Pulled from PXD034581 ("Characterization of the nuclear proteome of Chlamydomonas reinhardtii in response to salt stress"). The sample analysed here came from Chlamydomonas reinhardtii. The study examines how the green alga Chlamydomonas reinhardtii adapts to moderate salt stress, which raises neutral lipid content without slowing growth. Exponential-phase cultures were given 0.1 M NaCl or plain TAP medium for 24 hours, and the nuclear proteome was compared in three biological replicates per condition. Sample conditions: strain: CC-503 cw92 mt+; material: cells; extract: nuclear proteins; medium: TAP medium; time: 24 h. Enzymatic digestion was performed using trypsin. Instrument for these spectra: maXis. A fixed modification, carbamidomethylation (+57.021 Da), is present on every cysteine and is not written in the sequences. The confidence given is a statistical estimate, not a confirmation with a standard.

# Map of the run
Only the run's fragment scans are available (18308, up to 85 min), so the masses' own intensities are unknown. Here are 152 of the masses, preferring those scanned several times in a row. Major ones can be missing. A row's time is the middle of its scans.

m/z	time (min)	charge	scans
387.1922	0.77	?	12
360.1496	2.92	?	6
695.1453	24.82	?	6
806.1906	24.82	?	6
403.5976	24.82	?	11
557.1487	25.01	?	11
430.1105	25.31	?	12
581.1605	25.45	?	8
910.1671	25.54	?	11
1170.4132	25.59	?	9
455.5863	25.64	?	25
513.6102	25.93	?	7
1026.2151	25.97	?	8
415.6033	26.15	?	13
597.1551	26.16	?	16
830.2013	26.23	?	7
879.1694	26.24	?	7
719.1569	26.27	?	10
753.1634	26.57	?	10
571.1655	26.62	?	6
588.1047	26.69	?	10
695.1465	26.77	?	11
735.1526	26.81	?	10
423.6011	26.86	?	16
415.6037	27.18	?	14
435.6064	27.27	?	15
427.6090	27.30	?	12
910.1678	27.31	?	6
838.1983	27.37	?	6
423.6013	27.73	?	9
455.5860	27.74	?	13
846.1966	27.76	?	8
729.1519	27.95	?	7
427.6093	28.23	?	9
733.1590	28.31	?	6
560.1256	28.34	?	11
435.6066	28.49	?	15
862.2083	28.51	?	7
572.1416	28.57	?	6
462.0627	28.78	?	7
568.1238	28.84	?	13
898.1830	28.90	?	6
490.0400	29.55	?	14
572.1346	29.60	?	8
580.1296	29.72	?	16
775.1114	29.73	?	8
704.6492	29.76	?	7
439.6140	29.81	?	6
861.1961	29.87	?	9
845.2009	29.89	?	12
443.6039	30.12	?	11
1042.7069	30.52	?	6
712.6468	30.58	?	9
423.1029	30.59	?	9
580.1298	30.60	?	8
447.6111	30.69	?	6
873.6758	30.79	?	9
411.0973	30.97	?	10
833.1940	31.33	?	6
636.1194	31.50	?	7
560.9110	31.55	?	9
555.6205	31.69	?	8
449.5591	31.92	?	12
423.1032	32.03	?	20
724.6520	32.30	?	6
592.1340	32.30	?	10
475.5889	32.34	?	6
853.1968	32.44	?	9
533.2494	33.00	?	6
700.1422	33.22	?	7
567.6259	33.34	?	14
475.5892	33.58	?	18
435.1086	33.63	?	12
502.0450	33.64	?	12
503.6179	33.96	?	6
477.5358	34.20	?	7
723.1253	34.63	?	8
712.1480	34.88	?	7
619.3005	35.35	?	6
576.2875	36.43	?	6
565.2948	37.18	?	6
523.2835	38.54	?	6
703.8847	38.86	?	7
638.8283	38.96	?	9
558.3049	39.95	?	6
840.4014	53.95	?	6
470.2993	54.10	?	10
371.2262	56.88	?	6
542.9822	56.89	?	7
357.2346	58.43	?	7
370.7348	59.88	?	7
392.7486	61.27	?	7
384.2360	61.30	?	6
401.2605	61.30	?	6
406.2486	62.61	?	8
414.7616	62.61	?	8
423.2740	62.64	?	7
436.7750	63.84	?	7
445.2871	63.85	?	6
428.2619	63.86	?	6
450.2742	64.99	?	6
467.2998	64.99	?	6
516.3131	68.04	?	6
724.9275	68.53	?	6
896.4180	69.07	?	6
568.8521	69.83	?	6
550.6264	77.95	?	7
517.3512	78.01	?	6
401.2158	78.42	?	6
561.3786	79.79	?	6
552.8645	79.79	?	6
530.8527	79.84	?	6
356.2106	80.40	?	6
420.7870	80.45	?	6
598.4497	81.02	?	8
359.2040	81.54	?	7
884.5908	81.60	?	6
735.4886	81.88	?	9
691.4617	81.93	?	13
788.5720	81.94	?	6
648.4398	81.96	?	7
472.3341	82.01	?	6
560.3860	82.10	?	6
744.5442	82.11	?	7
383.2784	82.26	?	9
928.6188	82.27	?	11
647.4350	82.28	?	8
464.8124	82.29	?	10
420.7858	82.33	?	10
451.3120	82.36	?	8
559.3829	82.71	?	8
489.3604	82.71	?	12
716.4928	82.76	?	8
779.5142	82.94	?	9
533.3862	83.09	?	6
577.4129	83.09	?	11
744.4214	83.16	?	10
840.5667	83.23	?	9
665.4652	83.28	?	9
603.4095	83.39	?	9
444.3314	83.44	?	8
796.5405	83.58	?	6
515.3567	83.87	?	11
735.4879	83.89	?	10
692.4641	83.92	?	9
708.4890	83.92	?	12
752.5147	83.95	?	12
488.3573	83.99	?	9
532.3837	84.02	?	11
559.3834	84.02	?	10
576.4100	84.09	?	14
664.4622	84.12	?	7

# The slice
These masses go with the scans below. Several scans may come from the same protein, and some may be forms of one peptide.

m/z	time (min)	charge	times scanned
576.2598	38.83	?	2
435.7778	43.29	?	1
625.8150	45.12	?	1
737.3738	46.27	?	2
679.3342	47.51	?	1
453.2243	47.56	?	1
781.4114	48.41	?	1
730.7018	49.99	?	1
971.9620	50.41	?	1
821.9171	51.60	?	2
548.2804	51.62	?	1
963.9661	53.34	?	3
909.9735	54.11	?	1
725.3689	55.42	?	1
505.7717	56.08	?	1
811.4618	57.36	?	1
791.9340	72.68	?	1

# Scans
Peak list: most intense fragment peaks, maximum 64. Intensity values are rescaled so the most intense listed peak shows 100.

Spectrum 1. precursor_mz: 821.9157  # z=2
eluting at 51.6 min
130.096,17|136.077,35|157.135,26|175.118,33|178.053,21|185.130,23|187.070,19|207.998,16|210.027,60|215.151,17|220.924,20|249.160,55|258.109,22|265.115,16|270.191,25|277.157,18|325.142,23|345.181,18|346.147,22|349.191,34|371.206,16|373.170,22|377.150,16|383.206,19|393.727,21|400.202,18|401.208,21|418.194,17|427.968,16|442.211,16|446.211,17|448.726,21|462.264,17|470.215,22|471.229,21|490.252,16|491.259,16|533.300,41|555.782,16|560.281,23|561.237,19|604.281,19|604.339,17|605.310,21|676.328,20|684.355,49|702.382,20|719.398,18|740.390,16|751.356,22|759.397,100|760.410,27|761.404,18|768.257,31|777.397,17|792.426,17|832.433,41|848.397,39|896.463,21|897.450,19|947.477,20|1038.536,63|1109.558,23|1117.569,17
Top hit: YLAWAAAHPEGSLTR
Match probability: 99%
Protein: Uncharacterized protein (CHLRE_11g482450v5, A0A2K3D8T4)
Fragment annotation: 136.077 is immonium Y, 175.118 is y1, 249.160 is a2, 277.157 is b2, 371.206 is int. LAW, 448.726 is y8²⁺, 491.259 is b9²⁺, 533.300 is y5, 555.782 is b10²⁺, 605.310 is b5, 740.390 is y14²⁺, 759.397 is y7, 896.463 is y8, 1038.536 is y10, 1109.558 is y11

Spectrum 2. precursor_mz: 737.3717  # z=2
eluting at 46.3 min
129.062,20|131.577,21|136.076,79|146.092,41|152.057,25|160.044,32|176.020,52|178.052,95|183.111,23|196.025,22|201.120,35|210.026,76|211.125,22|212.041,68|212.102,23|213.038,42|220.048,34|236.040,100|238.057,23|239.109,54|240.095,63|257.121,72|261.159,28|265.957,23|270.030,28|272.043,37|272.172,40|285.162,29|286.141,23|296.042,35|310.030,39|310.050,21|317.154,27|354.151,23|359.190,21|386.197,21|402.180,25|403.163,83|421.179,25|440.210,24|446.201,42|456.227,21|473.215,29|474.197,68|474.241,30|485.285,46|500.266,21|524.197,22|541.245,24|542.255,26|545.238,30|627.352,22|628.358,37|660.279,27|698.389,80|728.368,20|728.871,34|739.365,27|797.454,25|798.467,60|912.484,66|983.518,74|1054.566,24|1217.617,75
Top hit: QQYAADVAAAAAAPR
Match probability: 99%
Protein: Pre-mRNA-processing factor 19 (CHLRE_02g073650v5, A8I9S6)
Fragment annotation: 136.076 is immonium Y, 239.109 is b2-H2O, 240.095 is b2-NH3, 257.121 is b2, 272.172 is y2, 402.180 is b3-H2O, 403.163 is b3-NH3, 473.215 is b4-H2O, 474.197 is b4-NH3, 485.285 is y5, 545.238 is b5-NH3, 627.352 is y7, 698.389 is y8, 728.368 is p-H2O²⁺, 728.871 is p-H2O²⁺ 13C, 797.454 is y9, 912.484 is y10, 983.518 is y11, 1054.566 is y12, 1217.617 is y13

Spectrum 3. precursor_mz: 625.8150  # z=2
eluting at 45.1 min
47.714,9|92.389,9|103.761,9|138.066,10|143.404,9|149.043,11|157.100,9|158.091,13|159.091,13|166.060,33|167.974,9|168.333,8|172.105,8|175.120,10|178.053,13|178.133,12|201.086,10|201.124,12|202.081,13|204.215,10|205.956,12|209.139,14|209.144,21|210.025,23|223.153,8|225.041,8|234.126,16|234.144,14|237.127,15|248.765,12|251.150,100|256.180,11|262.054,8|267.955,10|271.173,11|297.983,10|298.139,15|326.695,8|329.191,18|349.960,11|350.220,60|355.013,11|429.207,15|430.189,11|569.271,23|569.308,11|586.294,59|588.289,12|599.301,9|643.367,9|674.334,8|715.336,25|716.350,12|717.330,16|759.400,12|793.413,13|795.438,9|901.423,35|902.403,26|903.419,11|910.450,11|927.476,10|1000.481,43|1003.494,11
Top hit: IHVWEPAEGGR
Match probability: 99%
Protein: Glutamate-rich WD repeat-containing protein 1 (CHLRE_17g724850v5, A0A2K3CQJ9)
Fragment annotation: 158.091 is y1-NH3, 159.091 is immonium W, 175.120 is y1, 223.153 is a2, 251.150 is b2, 298.139 is int. EPA, 350.220 is b3, 569.271 is y10²⁺, 586.294 is y6, 715.336 is y7, 901.423 is y8, 1000.481 is y9

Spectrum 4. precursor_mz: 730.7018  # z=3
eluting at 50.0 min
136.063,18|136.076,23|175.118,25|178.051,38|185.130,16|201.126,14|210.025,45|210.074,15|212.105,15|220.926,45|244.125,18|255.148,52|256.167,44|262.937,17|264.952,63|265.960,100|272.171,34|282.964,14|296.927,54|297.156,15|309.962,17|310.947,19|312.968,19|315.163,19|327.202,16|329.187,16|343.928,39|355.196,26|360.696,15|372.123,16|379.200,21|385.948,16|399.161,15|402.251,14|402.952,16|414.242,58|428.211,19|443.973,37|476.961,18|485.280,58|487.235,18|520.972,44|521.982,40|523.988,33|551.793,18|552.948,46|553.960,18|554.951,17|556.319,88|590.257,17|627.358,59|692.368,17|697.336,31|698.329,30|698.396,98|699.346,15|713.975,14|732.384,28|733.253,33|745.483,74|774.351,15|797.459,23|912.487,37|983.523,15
Compared with scan 2, this peptide measures about 716.35 Da heavier. Recurring here: that scan's y2, y5, y7, y8, y9, y10 and y11.
Top hit: AALADM[Oxidation]KQQYAADVAAAAAAPR
Match probability: 99%
Protein: Pre-mRNA-processing factor 19 (CHLRE_02g073650v5, A8I9S6)
Fragment annotation: 136.076 is immonium Y, 175.118 is y1, 255.148 is y2-NH3, 256.167 is b3, 272.171 is y2, 327.202 is b4, 414.242 is y4, 485.280 is y5, 487.235 is b9²⁺, 556.319 is y6, 627.358 is y7, 698.396 is y8, 699.346 is b7-H2O, 797.459 is y9, 912.487 is y10, 983.523 is y11

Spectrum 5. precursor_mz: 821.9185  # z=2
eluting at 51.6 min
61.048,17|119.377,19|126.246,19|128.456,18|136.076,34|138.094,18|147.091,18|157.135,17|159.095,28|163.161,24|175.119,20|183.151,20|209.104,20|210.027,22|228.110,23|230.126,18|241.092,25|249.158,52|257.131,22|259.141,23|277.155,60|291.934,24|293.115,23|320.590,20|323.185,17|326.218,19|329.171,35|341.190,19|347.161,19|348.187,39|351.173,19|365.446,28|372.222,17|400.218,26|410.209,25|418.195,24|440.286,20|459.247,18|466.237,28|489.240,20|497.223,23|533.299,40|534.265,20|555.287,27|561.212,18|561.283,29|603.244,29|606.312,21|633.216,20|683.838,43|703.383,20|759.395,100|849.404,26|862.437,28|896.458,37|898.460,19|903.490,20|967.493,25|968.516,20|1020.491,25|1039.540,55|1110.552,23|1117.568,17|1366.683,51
The same precursor as scan 1 and at about the same time. The peaks in common include that scan's b2, y1, y5, y7 and y8.
Top hit: YLAWAAAHPEGSLTR
Match probability: 99%
Protein: Uncharacterized protein (CHLRE_11g482450v5, A0A2K3D8T4)
Fragment annotation: 136.076 is immonium Y, 159.095 is immonium W, 175.119 is y1, 249.158 is a2, 259.141 is b2-H2O, 277.155 is b2, 348.187 is b3, 372.222 is y3-NH3, 533.299 is y5, 534.265 is b4, 555.287 is y11²⁺, 683.838 is y13²⁺, 759.395 is y7, 896.458 is y8, 967.493 is y9, 1110.552 is b10, 1366.683 is y13

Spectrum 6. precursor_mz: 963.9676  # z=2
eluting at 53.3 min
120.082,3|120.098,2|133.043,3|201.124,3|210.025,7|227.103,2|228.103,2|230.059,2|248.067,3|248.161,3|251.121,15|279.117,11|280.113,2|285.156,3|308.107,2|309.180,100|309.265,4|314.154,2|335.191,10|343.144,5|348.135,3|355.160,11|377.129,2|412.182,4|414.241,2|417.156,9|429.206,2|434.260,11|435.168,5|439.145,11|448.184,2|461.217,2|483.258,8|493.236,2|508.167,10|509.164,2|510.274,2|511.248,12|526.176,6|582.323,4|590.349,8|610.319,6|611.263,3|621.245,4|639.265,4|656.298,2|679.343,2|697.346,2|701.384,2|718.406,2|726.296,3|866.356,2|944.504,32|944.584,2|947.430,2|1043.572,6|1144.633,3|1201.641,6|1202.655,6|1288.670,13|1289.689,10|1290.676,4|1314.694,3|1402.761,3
Top hit: MFCSISGTVPEQGVVSTK
Match probability: 99%
Protein: Pre-mRNA-processing factor 19 (CHLRE_02g073650v5, A8I9S6)
Fragment annotation: 120.082 is immonium F, 133.043 is immonium C(cam), 248.161 is y2, 251.121 is a2, 279.117 is b2, 285.156 is int. QGV, 335.191 is y3, 355.160 is int. PEQ, 412.182 is int. PEQG, 434.260 is y4, 439.145 is b3, 448.184 is int. CSIS, 508.167 is b4-H2O, 511.248 is int. PEQGV, 526.176 is b4, 590.349 is y6, 610.319 is int. PEQGVV, 611.263 is a5, 621.245 is b5-H2O, 639.265 is b5, 701.384 is y14²⁺, 718.406 is y7, 726.296 is b6, 866.356 is b8-H2O, 944.504 is y9, 1043.572 is y10, 1144.633 is y11, 1201.641 is y12, 1202.655 is y12 13C, 1288.670 is y13

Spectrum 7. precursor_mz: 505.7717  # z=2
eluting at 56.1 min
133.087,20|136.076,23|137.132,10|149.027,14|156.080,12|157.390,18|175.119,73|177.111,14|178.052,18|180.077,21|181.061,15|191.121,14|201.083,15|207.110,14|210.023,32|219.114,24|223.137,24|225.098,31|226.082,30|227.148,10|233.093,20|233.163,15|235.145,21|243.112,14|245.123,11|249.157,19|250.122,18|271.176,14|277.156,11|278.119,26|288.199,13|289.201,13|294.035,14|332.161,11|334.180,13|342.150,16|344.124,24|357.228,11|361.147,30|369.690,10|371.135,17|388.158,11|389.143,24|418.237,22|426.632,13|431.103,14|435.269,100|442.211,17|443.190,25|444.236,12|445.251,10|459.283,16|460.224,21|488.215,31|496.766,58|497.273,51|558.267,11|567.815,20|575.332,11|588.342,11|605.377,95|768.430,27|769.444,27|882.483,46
Top hit: QNYVAFLR
Match probability: 99%
Protein: Glutamate-rich WD repeat-containing protein 1 (CHLRE_17g724850v5, A0A2K3CQJ9)
Fragment annotation: 136.076 is immonium Y, 175.119 is y1, 219.114 is int. AF, 225.098 is b2-H2O, 226.082 is b2-NH3, 243.112 is b2, 271.176 is y2-NH3, 288.199 is y2, 388.158 is b3-H2O, 389.143 is b3-NH3, 418.237 is y3-NH3, 435.269 is y3, 488.215 is b4-NH3, 496.766 is p-H2O²⁺, 558.267 is b5-H2O, 588.342 is y5-NH3, 605.377 is y5, 768.430 is y6, 882.483 is y7

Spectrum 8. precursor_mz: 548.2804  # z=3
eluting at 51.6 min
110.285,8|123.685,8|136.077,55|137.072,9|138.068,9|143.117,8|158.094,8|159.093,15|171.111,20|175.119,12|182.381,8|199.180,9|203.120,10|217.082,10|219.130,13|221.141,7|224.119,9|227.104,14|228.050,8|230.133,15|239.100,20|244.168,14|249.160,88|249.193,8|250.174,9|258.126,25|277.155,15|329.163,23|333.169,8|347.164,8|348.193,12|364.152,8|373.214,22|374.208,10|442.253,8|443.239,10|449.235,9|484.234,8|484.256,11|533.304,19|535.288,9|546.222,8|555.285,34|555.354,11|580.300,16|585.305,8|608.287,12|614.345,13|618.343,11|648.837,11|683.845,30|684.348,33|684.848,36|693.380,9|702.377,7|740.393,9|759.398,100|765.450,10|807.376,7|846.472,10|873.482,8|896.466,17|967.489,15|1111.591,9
Same neutral mass as scan 1, in a different charge state and at about the same time. The peaks in common include scan 1's b2, y1, y5, y7, y8 and y14²⁺.
Top hit: YLAWAAAHPEGSLTR
Match probability: 99%
Protein: Uncharacterized protein (CHLRE_11g482450v5, A0A2K3D8T4)
Fragment annotation: 136.077 is immonium Y, 158.094 is y1-NH3, 159.093 is immonium W, 175.119 is y1, 227.104 is int. PE, 230.133 is y4-NH3²⁺, 249.160 is a2, 258.126 is int. AW, 277.155 is b2, 329.163 is int. AWA, 348.193 is b3, 484.256 is y9²⁺, 533.304 is y5, 555.285 is y11²⁺, 683.845 is y13²⁺, 684.348 is b13²⁺, 684.848 is b13²⁺ 13C, 740.393 is y14²⁺, 759.398 is y7, 896.466 is y8, 967.489 is y9

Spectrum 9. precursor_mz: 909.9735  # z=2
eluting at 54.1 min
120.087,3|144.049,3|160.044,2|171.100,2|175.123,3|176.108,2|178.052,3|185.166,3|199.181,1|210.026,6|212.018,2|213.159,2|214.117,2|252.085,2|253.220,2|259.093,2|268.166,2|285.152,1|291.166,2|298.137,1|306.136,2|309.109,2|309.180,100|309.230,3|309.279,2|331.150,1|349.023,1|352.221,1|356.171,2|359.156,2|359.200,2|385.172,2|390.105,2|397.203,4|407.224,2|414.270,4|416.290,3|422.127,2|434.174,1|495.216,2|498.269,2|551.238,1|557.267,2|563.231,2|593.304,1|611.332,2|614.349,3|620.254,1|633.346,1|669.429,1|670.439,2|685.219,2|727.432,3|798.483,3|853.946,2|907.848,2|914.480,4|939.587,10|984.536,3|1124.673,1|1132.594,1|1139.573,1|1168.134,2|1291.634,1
Top hit: LVVSECFADEGPVLKR
Match probability: 90%
Protein: Large ribosomal subunit protein uL22c (ERY2, Q84U21)
Fragment annotation: 185.166 is a2, 213.159 is b2, 416.290 is y3, 669.429 is y6, 798.483 is y7, 984.536 is y9, 1291.634 is y11

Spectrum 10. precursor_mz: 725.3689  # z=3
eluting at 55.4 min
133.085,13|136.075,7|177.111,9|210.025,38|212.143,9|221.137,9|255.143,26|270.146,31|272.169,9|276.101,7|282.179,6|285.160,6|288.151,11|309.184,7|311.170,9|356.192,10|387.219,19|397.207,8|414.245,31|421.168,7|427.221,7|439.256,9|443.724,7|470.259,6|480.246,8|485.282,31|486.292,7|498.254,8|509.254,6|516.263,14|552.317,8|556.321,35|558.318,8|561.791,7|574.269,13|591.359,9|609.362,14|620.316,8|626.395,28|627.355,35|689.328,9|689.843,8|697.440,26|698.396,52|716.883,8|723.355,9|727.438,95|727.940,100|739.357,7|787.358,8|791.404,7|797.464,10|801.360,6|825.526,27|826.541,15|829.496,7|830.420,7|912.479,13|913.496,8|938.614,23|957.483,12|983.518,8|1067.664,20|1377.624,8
Relative to scan 4, the neutral mass is about 16.00 Da lighter. Recurring here: scan 4's y4, y5, y6, y7, y8, y9, y10 and y11.
Top hit: AALADMKQQYAADVAAAAAAPR
Match probability: 90%
Protein: Pre-mRNA-processing factor 19 (CHLRE_02g073650v5, A8I9S6)
Fragment annotation: 136.075 is immonium Y, 255.143 is y2-NH3, 270.146 is y6-NH3²⁺, 272.169 is y2, 311.170 is int. AAAP, 414.245 is y4, 421.168 is int. YAAD, 485.282 is y5, 556.321 is y6, 627.355 is y7, 689.328 is b13²⁺, 698.396 is y8, 797.464 is y9, 912.479 is y10, 957.483 is b9, 983.518 is y11, 1377.624 is b13

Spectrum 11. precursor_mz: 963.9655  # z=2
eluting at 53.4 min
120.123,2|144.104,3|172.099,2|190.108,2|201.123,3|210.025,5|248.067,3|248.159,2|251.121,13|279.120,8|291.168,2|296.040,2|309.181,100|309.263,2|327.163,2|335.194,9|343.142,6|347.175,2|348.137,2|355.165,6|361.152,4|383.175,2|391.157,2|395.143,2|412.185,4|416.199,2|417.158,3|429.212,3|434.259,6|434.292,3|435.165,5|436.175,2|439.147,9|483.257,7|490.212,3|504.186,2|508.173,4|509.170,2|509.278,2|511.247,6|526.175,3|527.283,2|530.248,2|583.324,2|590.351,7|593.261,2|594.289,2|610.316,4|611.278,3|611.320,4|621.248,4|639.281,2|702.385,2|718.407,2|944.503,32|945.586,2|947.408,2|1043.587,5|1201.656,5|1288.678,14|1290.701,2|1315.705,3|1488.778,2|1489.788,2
Same precursor as scan 6 and at about the same time. Shared peaks include scan 6's y3, y4, y6, y7, y9, y10, y12 and y13.
Top hit: MFCSISGTVPEQGVVSTK
Match probability: 99%
Protein: Pre-mRNA-processing factor 19 (CHLRE_02g073650v5, A8I9S6)
Fragment annotation: 248.159 is y2, 251.121 is a2, 279.120 is b2, 335.194 is y3, 343.142 is int. CSI-H2O, 361.152 is int. CSI, 412.185 is int. PEQG, 434.259 is y4, 439.147 is b3, 508.173 is b4-H2O, 526.175 is b4, 590.351 is y6, 610.316 is int. PEQGVV, 621.248 is b5-H2O, 718.407 is y7, 944.503 is y9, 1043.587 is y10, 1201.656 is y12, 1288.678 is y13, 1488.778 is y15, 1489.788 is y15 13C

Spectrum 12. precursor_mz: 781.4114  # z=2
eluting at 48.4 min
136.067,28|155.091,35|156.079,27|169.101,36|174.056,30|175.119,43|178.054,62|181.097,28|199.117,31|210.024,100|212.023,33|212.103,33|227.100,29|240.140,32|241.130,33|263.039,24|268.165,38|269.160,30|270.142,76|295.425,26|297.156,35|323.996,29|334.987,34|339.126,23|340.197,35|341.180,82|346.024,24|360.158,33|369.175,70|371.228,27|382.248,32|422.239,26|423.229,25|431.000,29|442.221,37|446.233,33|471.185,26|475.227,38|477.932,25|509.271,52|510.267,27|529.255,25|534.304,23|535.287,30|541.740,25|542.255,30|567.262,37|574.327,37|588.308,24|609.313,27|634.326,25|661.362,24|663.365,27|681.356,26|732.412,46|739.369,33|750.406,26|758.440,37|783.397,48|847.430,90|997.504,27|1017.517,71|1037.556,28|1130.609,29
Top hit: SSLGSLGIDASKAAER
Match probability: 99%
Protein: Nucleolar GTP-binding protein 1 (CHLRE_10g459500v5, A0A2K3DBT0)
Fragment annotation: 175.119 is y1, 270.142 is b3-H2O, 371.228 is int. LGSL, 446.233 is y4, 509.271 is y10²⁺, 574.327 is y5, 661.362 is y6, 732.412 is y7, 847.430 is y8, 1017.517 is y10, 1130.609 is y11

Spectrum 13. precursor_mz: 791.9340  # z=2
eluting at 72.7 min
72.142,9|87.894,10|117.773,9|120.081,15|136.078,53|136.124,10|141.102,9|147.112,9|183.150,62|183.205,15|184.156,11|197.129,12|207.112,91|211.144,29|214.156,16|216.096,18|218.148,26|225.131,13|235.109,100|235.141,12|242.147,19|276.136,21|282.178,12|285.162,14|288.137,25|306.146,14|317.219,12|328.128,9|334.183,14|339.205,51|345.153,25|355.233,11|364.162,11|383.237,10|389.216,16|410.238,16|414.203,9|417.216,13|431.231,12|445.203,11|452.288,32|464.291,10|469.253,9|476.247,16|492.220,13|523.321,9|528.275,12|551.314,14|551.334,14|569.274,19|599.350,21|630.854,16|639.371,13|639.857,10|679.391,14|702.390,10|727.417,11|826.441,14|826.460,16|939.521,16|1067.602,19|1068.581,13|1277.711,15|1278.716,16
Top hit: AYAPIQLFQSFVAK
Match probability: 99%
Protein: Uncharacterized protein (CHLRE_11g482450v5, A0A2K3D8T4)
Fragment annotation: 120.081 is immonium F, 136.078 is immonium Y, 147.112 is y1, 207.112 is a2, 218.148 is y2, 235.109 is b2, 288.137 is b3-H2O, 306.146 is b3, 317.219 is y3, 339.205 is int. PIQ, 355.233 is int. IQL, 389.216 is int. QLF, 410.238 is int. APIQ, 452.288 is int. PIQL, 464.291 is y4, 551.314 is y5, 630.854 is y11-NH3²⁺, 639.371 is y11²⁺, 679.391 is y6, 727.417 is int. PIQLFQ, 826.441 is y7, 939.521 is y8, 1067.602 is y9, 1277.711 is y11, 1278.716 is y11 13C

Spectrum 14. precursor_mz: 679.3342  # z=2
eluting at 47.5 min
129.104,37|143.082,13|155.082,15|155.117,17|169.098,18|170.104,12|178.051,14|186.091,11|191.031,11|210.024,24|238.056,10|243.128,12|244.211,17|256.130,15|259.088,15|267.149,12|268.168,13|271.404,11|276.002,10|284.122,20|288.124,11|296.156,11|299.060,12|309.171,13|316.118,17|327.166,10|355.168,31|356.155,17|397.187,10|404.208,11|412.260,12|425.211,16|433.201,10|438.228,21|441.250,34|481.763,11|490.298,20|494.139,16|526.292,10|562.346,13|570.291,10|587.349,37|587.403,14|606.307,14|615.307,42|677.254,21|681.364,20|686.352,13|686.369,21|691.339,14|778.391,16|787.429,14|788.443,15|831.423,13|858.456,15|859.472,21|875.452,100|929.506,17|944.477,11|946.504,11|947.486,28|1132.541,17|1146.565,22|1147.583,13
Top hit: GAPGEAPATFHFR
Match probability: 99%
Protein: Glutamate-rich WD repeat-containing protein 1 (CHLRE_17g724850v5, A0A2K3CQJ9)
Fragment annotation: 438.228 is y7²⁺, 606.307 is y4, 615.307 is y11²⁺, 778.391 is y6, 875.452 is y7, 946.504 is y8, 1132.541 is y10

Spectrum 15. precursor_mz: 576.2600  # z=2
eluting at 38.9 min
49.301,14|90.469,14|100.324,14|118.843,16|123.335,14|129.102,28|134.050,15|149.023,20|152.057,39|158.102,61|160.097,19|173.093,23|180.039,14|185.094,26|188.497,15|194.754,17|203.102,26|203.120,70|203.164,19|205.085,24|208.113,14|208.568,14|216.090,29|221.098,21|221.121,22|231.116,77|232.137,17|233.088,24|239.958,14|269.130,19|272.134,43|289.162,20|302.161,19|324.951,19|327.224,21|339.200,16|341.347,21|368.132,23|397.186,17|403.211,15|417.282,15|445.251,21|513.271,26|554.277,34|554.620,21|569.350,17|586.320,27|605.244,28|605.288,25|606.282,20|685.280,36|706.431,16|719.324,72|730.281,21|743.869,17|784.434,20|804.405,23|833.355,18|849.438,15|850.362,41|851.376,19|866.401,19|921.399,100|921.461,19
Top hit: MVAMNCGVNR
Match probability: 99%
Protein: Glutamate-rich WD repeat-containing protein 1 (CHLRE_17g724850v5, A0A2K3CQJ9)
Fragment annotation: 203.120 is a2, 231.116 is b2, 272.134 is y2-NH3, 289.162 is y2, 445.251 is y4, 605.288 is y5, 719.324 is y6, 850.362 is y7, 921.399 is y8

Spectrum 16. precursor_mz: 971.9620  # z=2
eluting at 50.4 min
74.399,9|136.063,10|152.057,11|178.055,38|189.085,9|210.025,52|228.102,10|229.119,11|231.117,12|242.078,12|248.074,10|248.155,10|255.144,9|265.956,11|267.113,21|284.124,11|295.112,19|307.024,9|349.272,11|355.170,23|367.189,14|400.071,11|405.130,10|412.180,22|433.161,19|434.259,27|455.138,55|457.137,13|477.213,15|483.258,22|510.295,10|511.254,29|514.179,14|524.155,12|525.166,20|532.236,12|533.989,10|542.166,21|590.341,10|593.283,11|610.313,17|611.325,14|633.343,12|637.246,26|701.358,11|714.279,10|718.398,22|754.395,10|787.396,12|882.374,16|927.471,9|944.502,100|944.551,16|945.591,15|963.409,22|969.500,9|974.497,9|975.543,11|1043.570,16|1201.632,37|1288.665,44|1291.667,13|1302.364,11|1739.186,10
Against scan 6, the neutral mass is about 15.99 Da heavier. Recurring here: scan 6's y2, y4, y6, y7, y9, y10, y12 and y13. Shifted by that mass: that scan's b2 to 295.112, b3 to 455.138, b4 to 542.166.
Top hit: M[Oxidation]FCSISGTVPEQGVVSTK
Match probability: 99%
Protein: Pre-mRNA-processing factor 19 (CHLRE_02g073650v5, A8I9S6)
Fragment annotation: 248.155 is y2, 267.113 is a2, 295.112 is b2, 412.180 is int. PEQG, 434.259 is y4, 455.138 is b3, 514.179 is a4, 524.155 is b4-H2O, 542.166 is b4, 590.341 is y6, 610.313 is int. PEQGVV, 637.246 is b5-H2O, 718.398 is y7, 927.471 is y9-NH3, 944.502 is y9, 1043.570 is y10, 1201.632 is y12, 1288.665 is y13

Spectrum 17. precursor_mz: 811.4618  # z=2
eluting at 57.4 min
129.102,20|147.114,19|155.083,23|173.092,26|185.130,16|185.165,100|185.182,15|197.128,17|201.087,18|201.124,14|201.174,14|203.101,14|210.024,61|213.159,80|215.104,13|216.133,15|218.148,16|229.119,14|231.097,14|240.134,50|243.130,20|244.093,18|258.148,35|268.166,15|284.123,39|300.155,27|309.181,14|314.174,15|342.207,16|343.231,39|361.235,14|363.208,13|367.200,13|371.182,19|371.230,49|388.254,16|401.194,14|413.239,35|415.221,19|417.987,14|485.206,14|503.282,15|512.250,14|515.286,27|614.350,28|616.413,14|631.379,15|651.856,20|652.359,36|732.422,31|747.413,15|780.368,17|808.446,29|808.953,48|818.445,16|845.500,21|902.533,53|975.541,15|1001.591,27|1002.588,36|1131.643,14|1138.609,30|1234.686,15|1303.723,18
Top hit: ISGLIYEETRTVLK
Match probability: 65%
Protein: Histone H4 (H4-I, P50566), if the peptide is right
Fragment annotation: 129.102 is y1-H2O, 147.114 is y1, 201.124 is b2, 240.134 is b3-H2O, 258.148 is b3, 371.230 is b4, 616.413 is y5, 975.541 is y8, 1138.609 is y9, 1234.686 is y10-NH3

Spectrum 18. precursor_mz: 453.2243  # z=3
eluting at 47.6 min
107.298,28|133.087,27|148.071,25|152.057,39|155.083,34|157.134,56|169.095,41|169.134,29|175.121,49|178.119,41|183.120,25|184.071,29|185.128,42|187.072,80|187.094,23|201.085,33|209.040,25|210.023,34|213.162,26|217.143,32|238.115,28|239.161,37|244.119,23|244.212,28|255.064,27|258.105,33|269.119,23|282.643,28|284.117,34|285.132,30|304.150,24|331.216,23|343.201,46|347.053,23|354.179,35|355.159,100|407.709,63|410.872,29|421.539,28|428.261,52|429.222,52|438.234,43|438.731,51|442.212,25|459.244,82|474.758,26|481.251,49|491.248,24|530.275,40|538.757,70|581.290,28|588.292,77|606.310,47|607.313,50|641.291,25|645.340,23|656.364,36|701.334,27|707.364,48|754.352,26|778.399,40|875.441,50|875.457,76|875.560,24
The same neutral mass as scan 14, in a different charge state and at about the same time. Shared peaks include that scan's y4, y6, y7 and y7²⁺.
Top hit: GAPGEAPATFHFR
Match probability: 99%
Protein: Glutamate-rich WD repeat-containing protein 1 (CHLRE_17g724850v5, A0A2K3CQJ9)
Fragment annotation: 175.121 is y1, 354.179 is y5²⁺, 355.159 is int. APGE, 429.222 is y7-H2O²⁺, 438.234 is y7²⁺, 442.212 is y3-NH3, 459.244 is y3, 606.310 is y4, 707.364 is y5, 778.399 is y6, 875.457 is y7

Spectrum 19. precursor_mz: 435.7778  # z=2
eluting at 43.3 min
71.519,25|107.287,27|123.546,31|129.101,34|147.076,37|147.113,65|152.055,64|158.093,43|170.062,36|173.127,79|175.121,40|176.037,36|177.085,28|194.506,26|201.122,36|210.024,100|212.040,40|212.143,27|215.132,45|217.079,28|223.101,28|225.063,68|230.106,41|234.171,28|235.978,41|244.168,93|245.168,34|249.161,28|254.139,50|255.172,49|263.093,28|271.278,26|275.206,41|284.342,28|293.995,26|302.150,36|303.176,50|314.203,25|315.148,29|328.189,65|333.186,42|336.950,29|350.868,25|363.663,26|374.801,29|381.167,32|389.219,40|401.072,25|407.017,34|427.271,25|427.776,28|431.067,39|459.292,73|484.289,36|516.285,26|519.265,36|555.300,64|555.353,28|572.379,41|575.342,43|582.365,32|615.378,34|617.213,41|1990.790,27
Top hit: RVLDVIR
Match probability: 85%
Protein: Large ribosomal subunit protein uL22c (ERY2, Q84U21)
Fragment annotation: 158.093 is y1-NH3, 175.121 is y1, 427.271 is p-NH3²⁺, 484.289 is b4, 615.378 is y5

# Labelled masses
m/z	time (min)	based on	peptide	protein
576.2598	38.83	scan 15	MVAMNCGVNR	Glutamate-rich WD repeat-containing protein 1 (A0A2K3CQJ9)
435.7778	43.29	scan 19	RVLDVIR	ERY2
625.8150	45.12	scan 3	IHVWEPAEGGR	Glutamate-rich WD repeat-containing protein 1 (A0A2K3CQJ9)
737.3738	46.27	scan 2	QQYAADVAAAAAAPR	Pre-mRNA-processing factor 19 (A8I9S6)
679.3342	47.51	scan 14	GAPGEAPATFHFR	Glutamate-rich WD repeat-containing protein 1 (A0A2K3CQJ9)
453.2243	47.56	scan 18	GAPGEAPATFHFR	Glutamate-rich WD repeat-containing protein 1 (A0A2K3CQJ9)
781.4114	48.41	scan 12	SSLGSLGIDASKAAER	Nucleolar GTP-binding protein 1 (A0A2K3DBT0)
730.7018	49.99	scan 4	AALADM[Oxidation]KQQYAADVAAAAAAPR	Pre-mRNA-processing factor 19 (A8I9S6)
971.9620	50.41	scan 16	M[Oxidation]FCSISGTVPEQGVVSTK	Pre-mRNA-processing factor 19 (A8I9S6)
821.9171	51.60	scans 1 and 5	YLAWAAAHPEGSLTR	Uncharacterized protein (A0A2K3D8T4)
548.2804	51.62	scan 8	YLAWAAAHPEGSLTR	Uncharacterized protein (A0A2K3D8T4)
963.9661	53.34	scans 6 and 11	MFCSISGTVPEQGVVSTK	Pre-mRNA-processing factor 19 (A8I9S6)
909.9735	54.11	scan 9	LVVSECFADEGPVLKR	ERY2
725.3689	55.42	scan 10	AALADMKQQYAADVAAAAAAPR	Pre-mRNA-processing factor 19 (A8I9S6)
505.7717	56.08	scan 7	QNYVAFLR	Glutamate-rich WD repeat-containing protein 1 (A0A2K3CQJ9)
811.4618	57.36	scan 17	ISGLIYEETRTVLK (uncertain)	H4-I, if the peptide is right
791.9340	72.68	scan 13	AYAPIQLFQSFVAK	Uncharacterized protein (A0A2K3D8T4)

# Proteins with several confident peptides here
- Scans 1, 5, 8 and 13: 2 peptides of Uncharacterized protein (CHLRE_11g482450v5, A0A2K3D8T4). These scans cover residues 122-135 and 240-254 of its 497 residues.
- Scans 2, 4, 6, 10, 11 and 16: 3 peptides of Pre-mRNA-processing factor 19 (CHLRE_02g073650v5, A8I9S6). These scans cover residues 1-18 and 127-148 of its 503 residues.
- Scans 3, 7, 14, 15 and 18: 4 peptides of Glutamate-rich WD repeat-containing protein 1 (CHLRE_17g724850v5, A0A2K3CQJ9). These scans cover residues 106-113, 159-181 and 272-282 of its 495 residues.
- Scans 9 and 19: 2 peptides of Large ribosomal subunit protein uL22c (ERY2, Q84U21). These scans cover residues 82-88 and 132-147 of its 175 residues.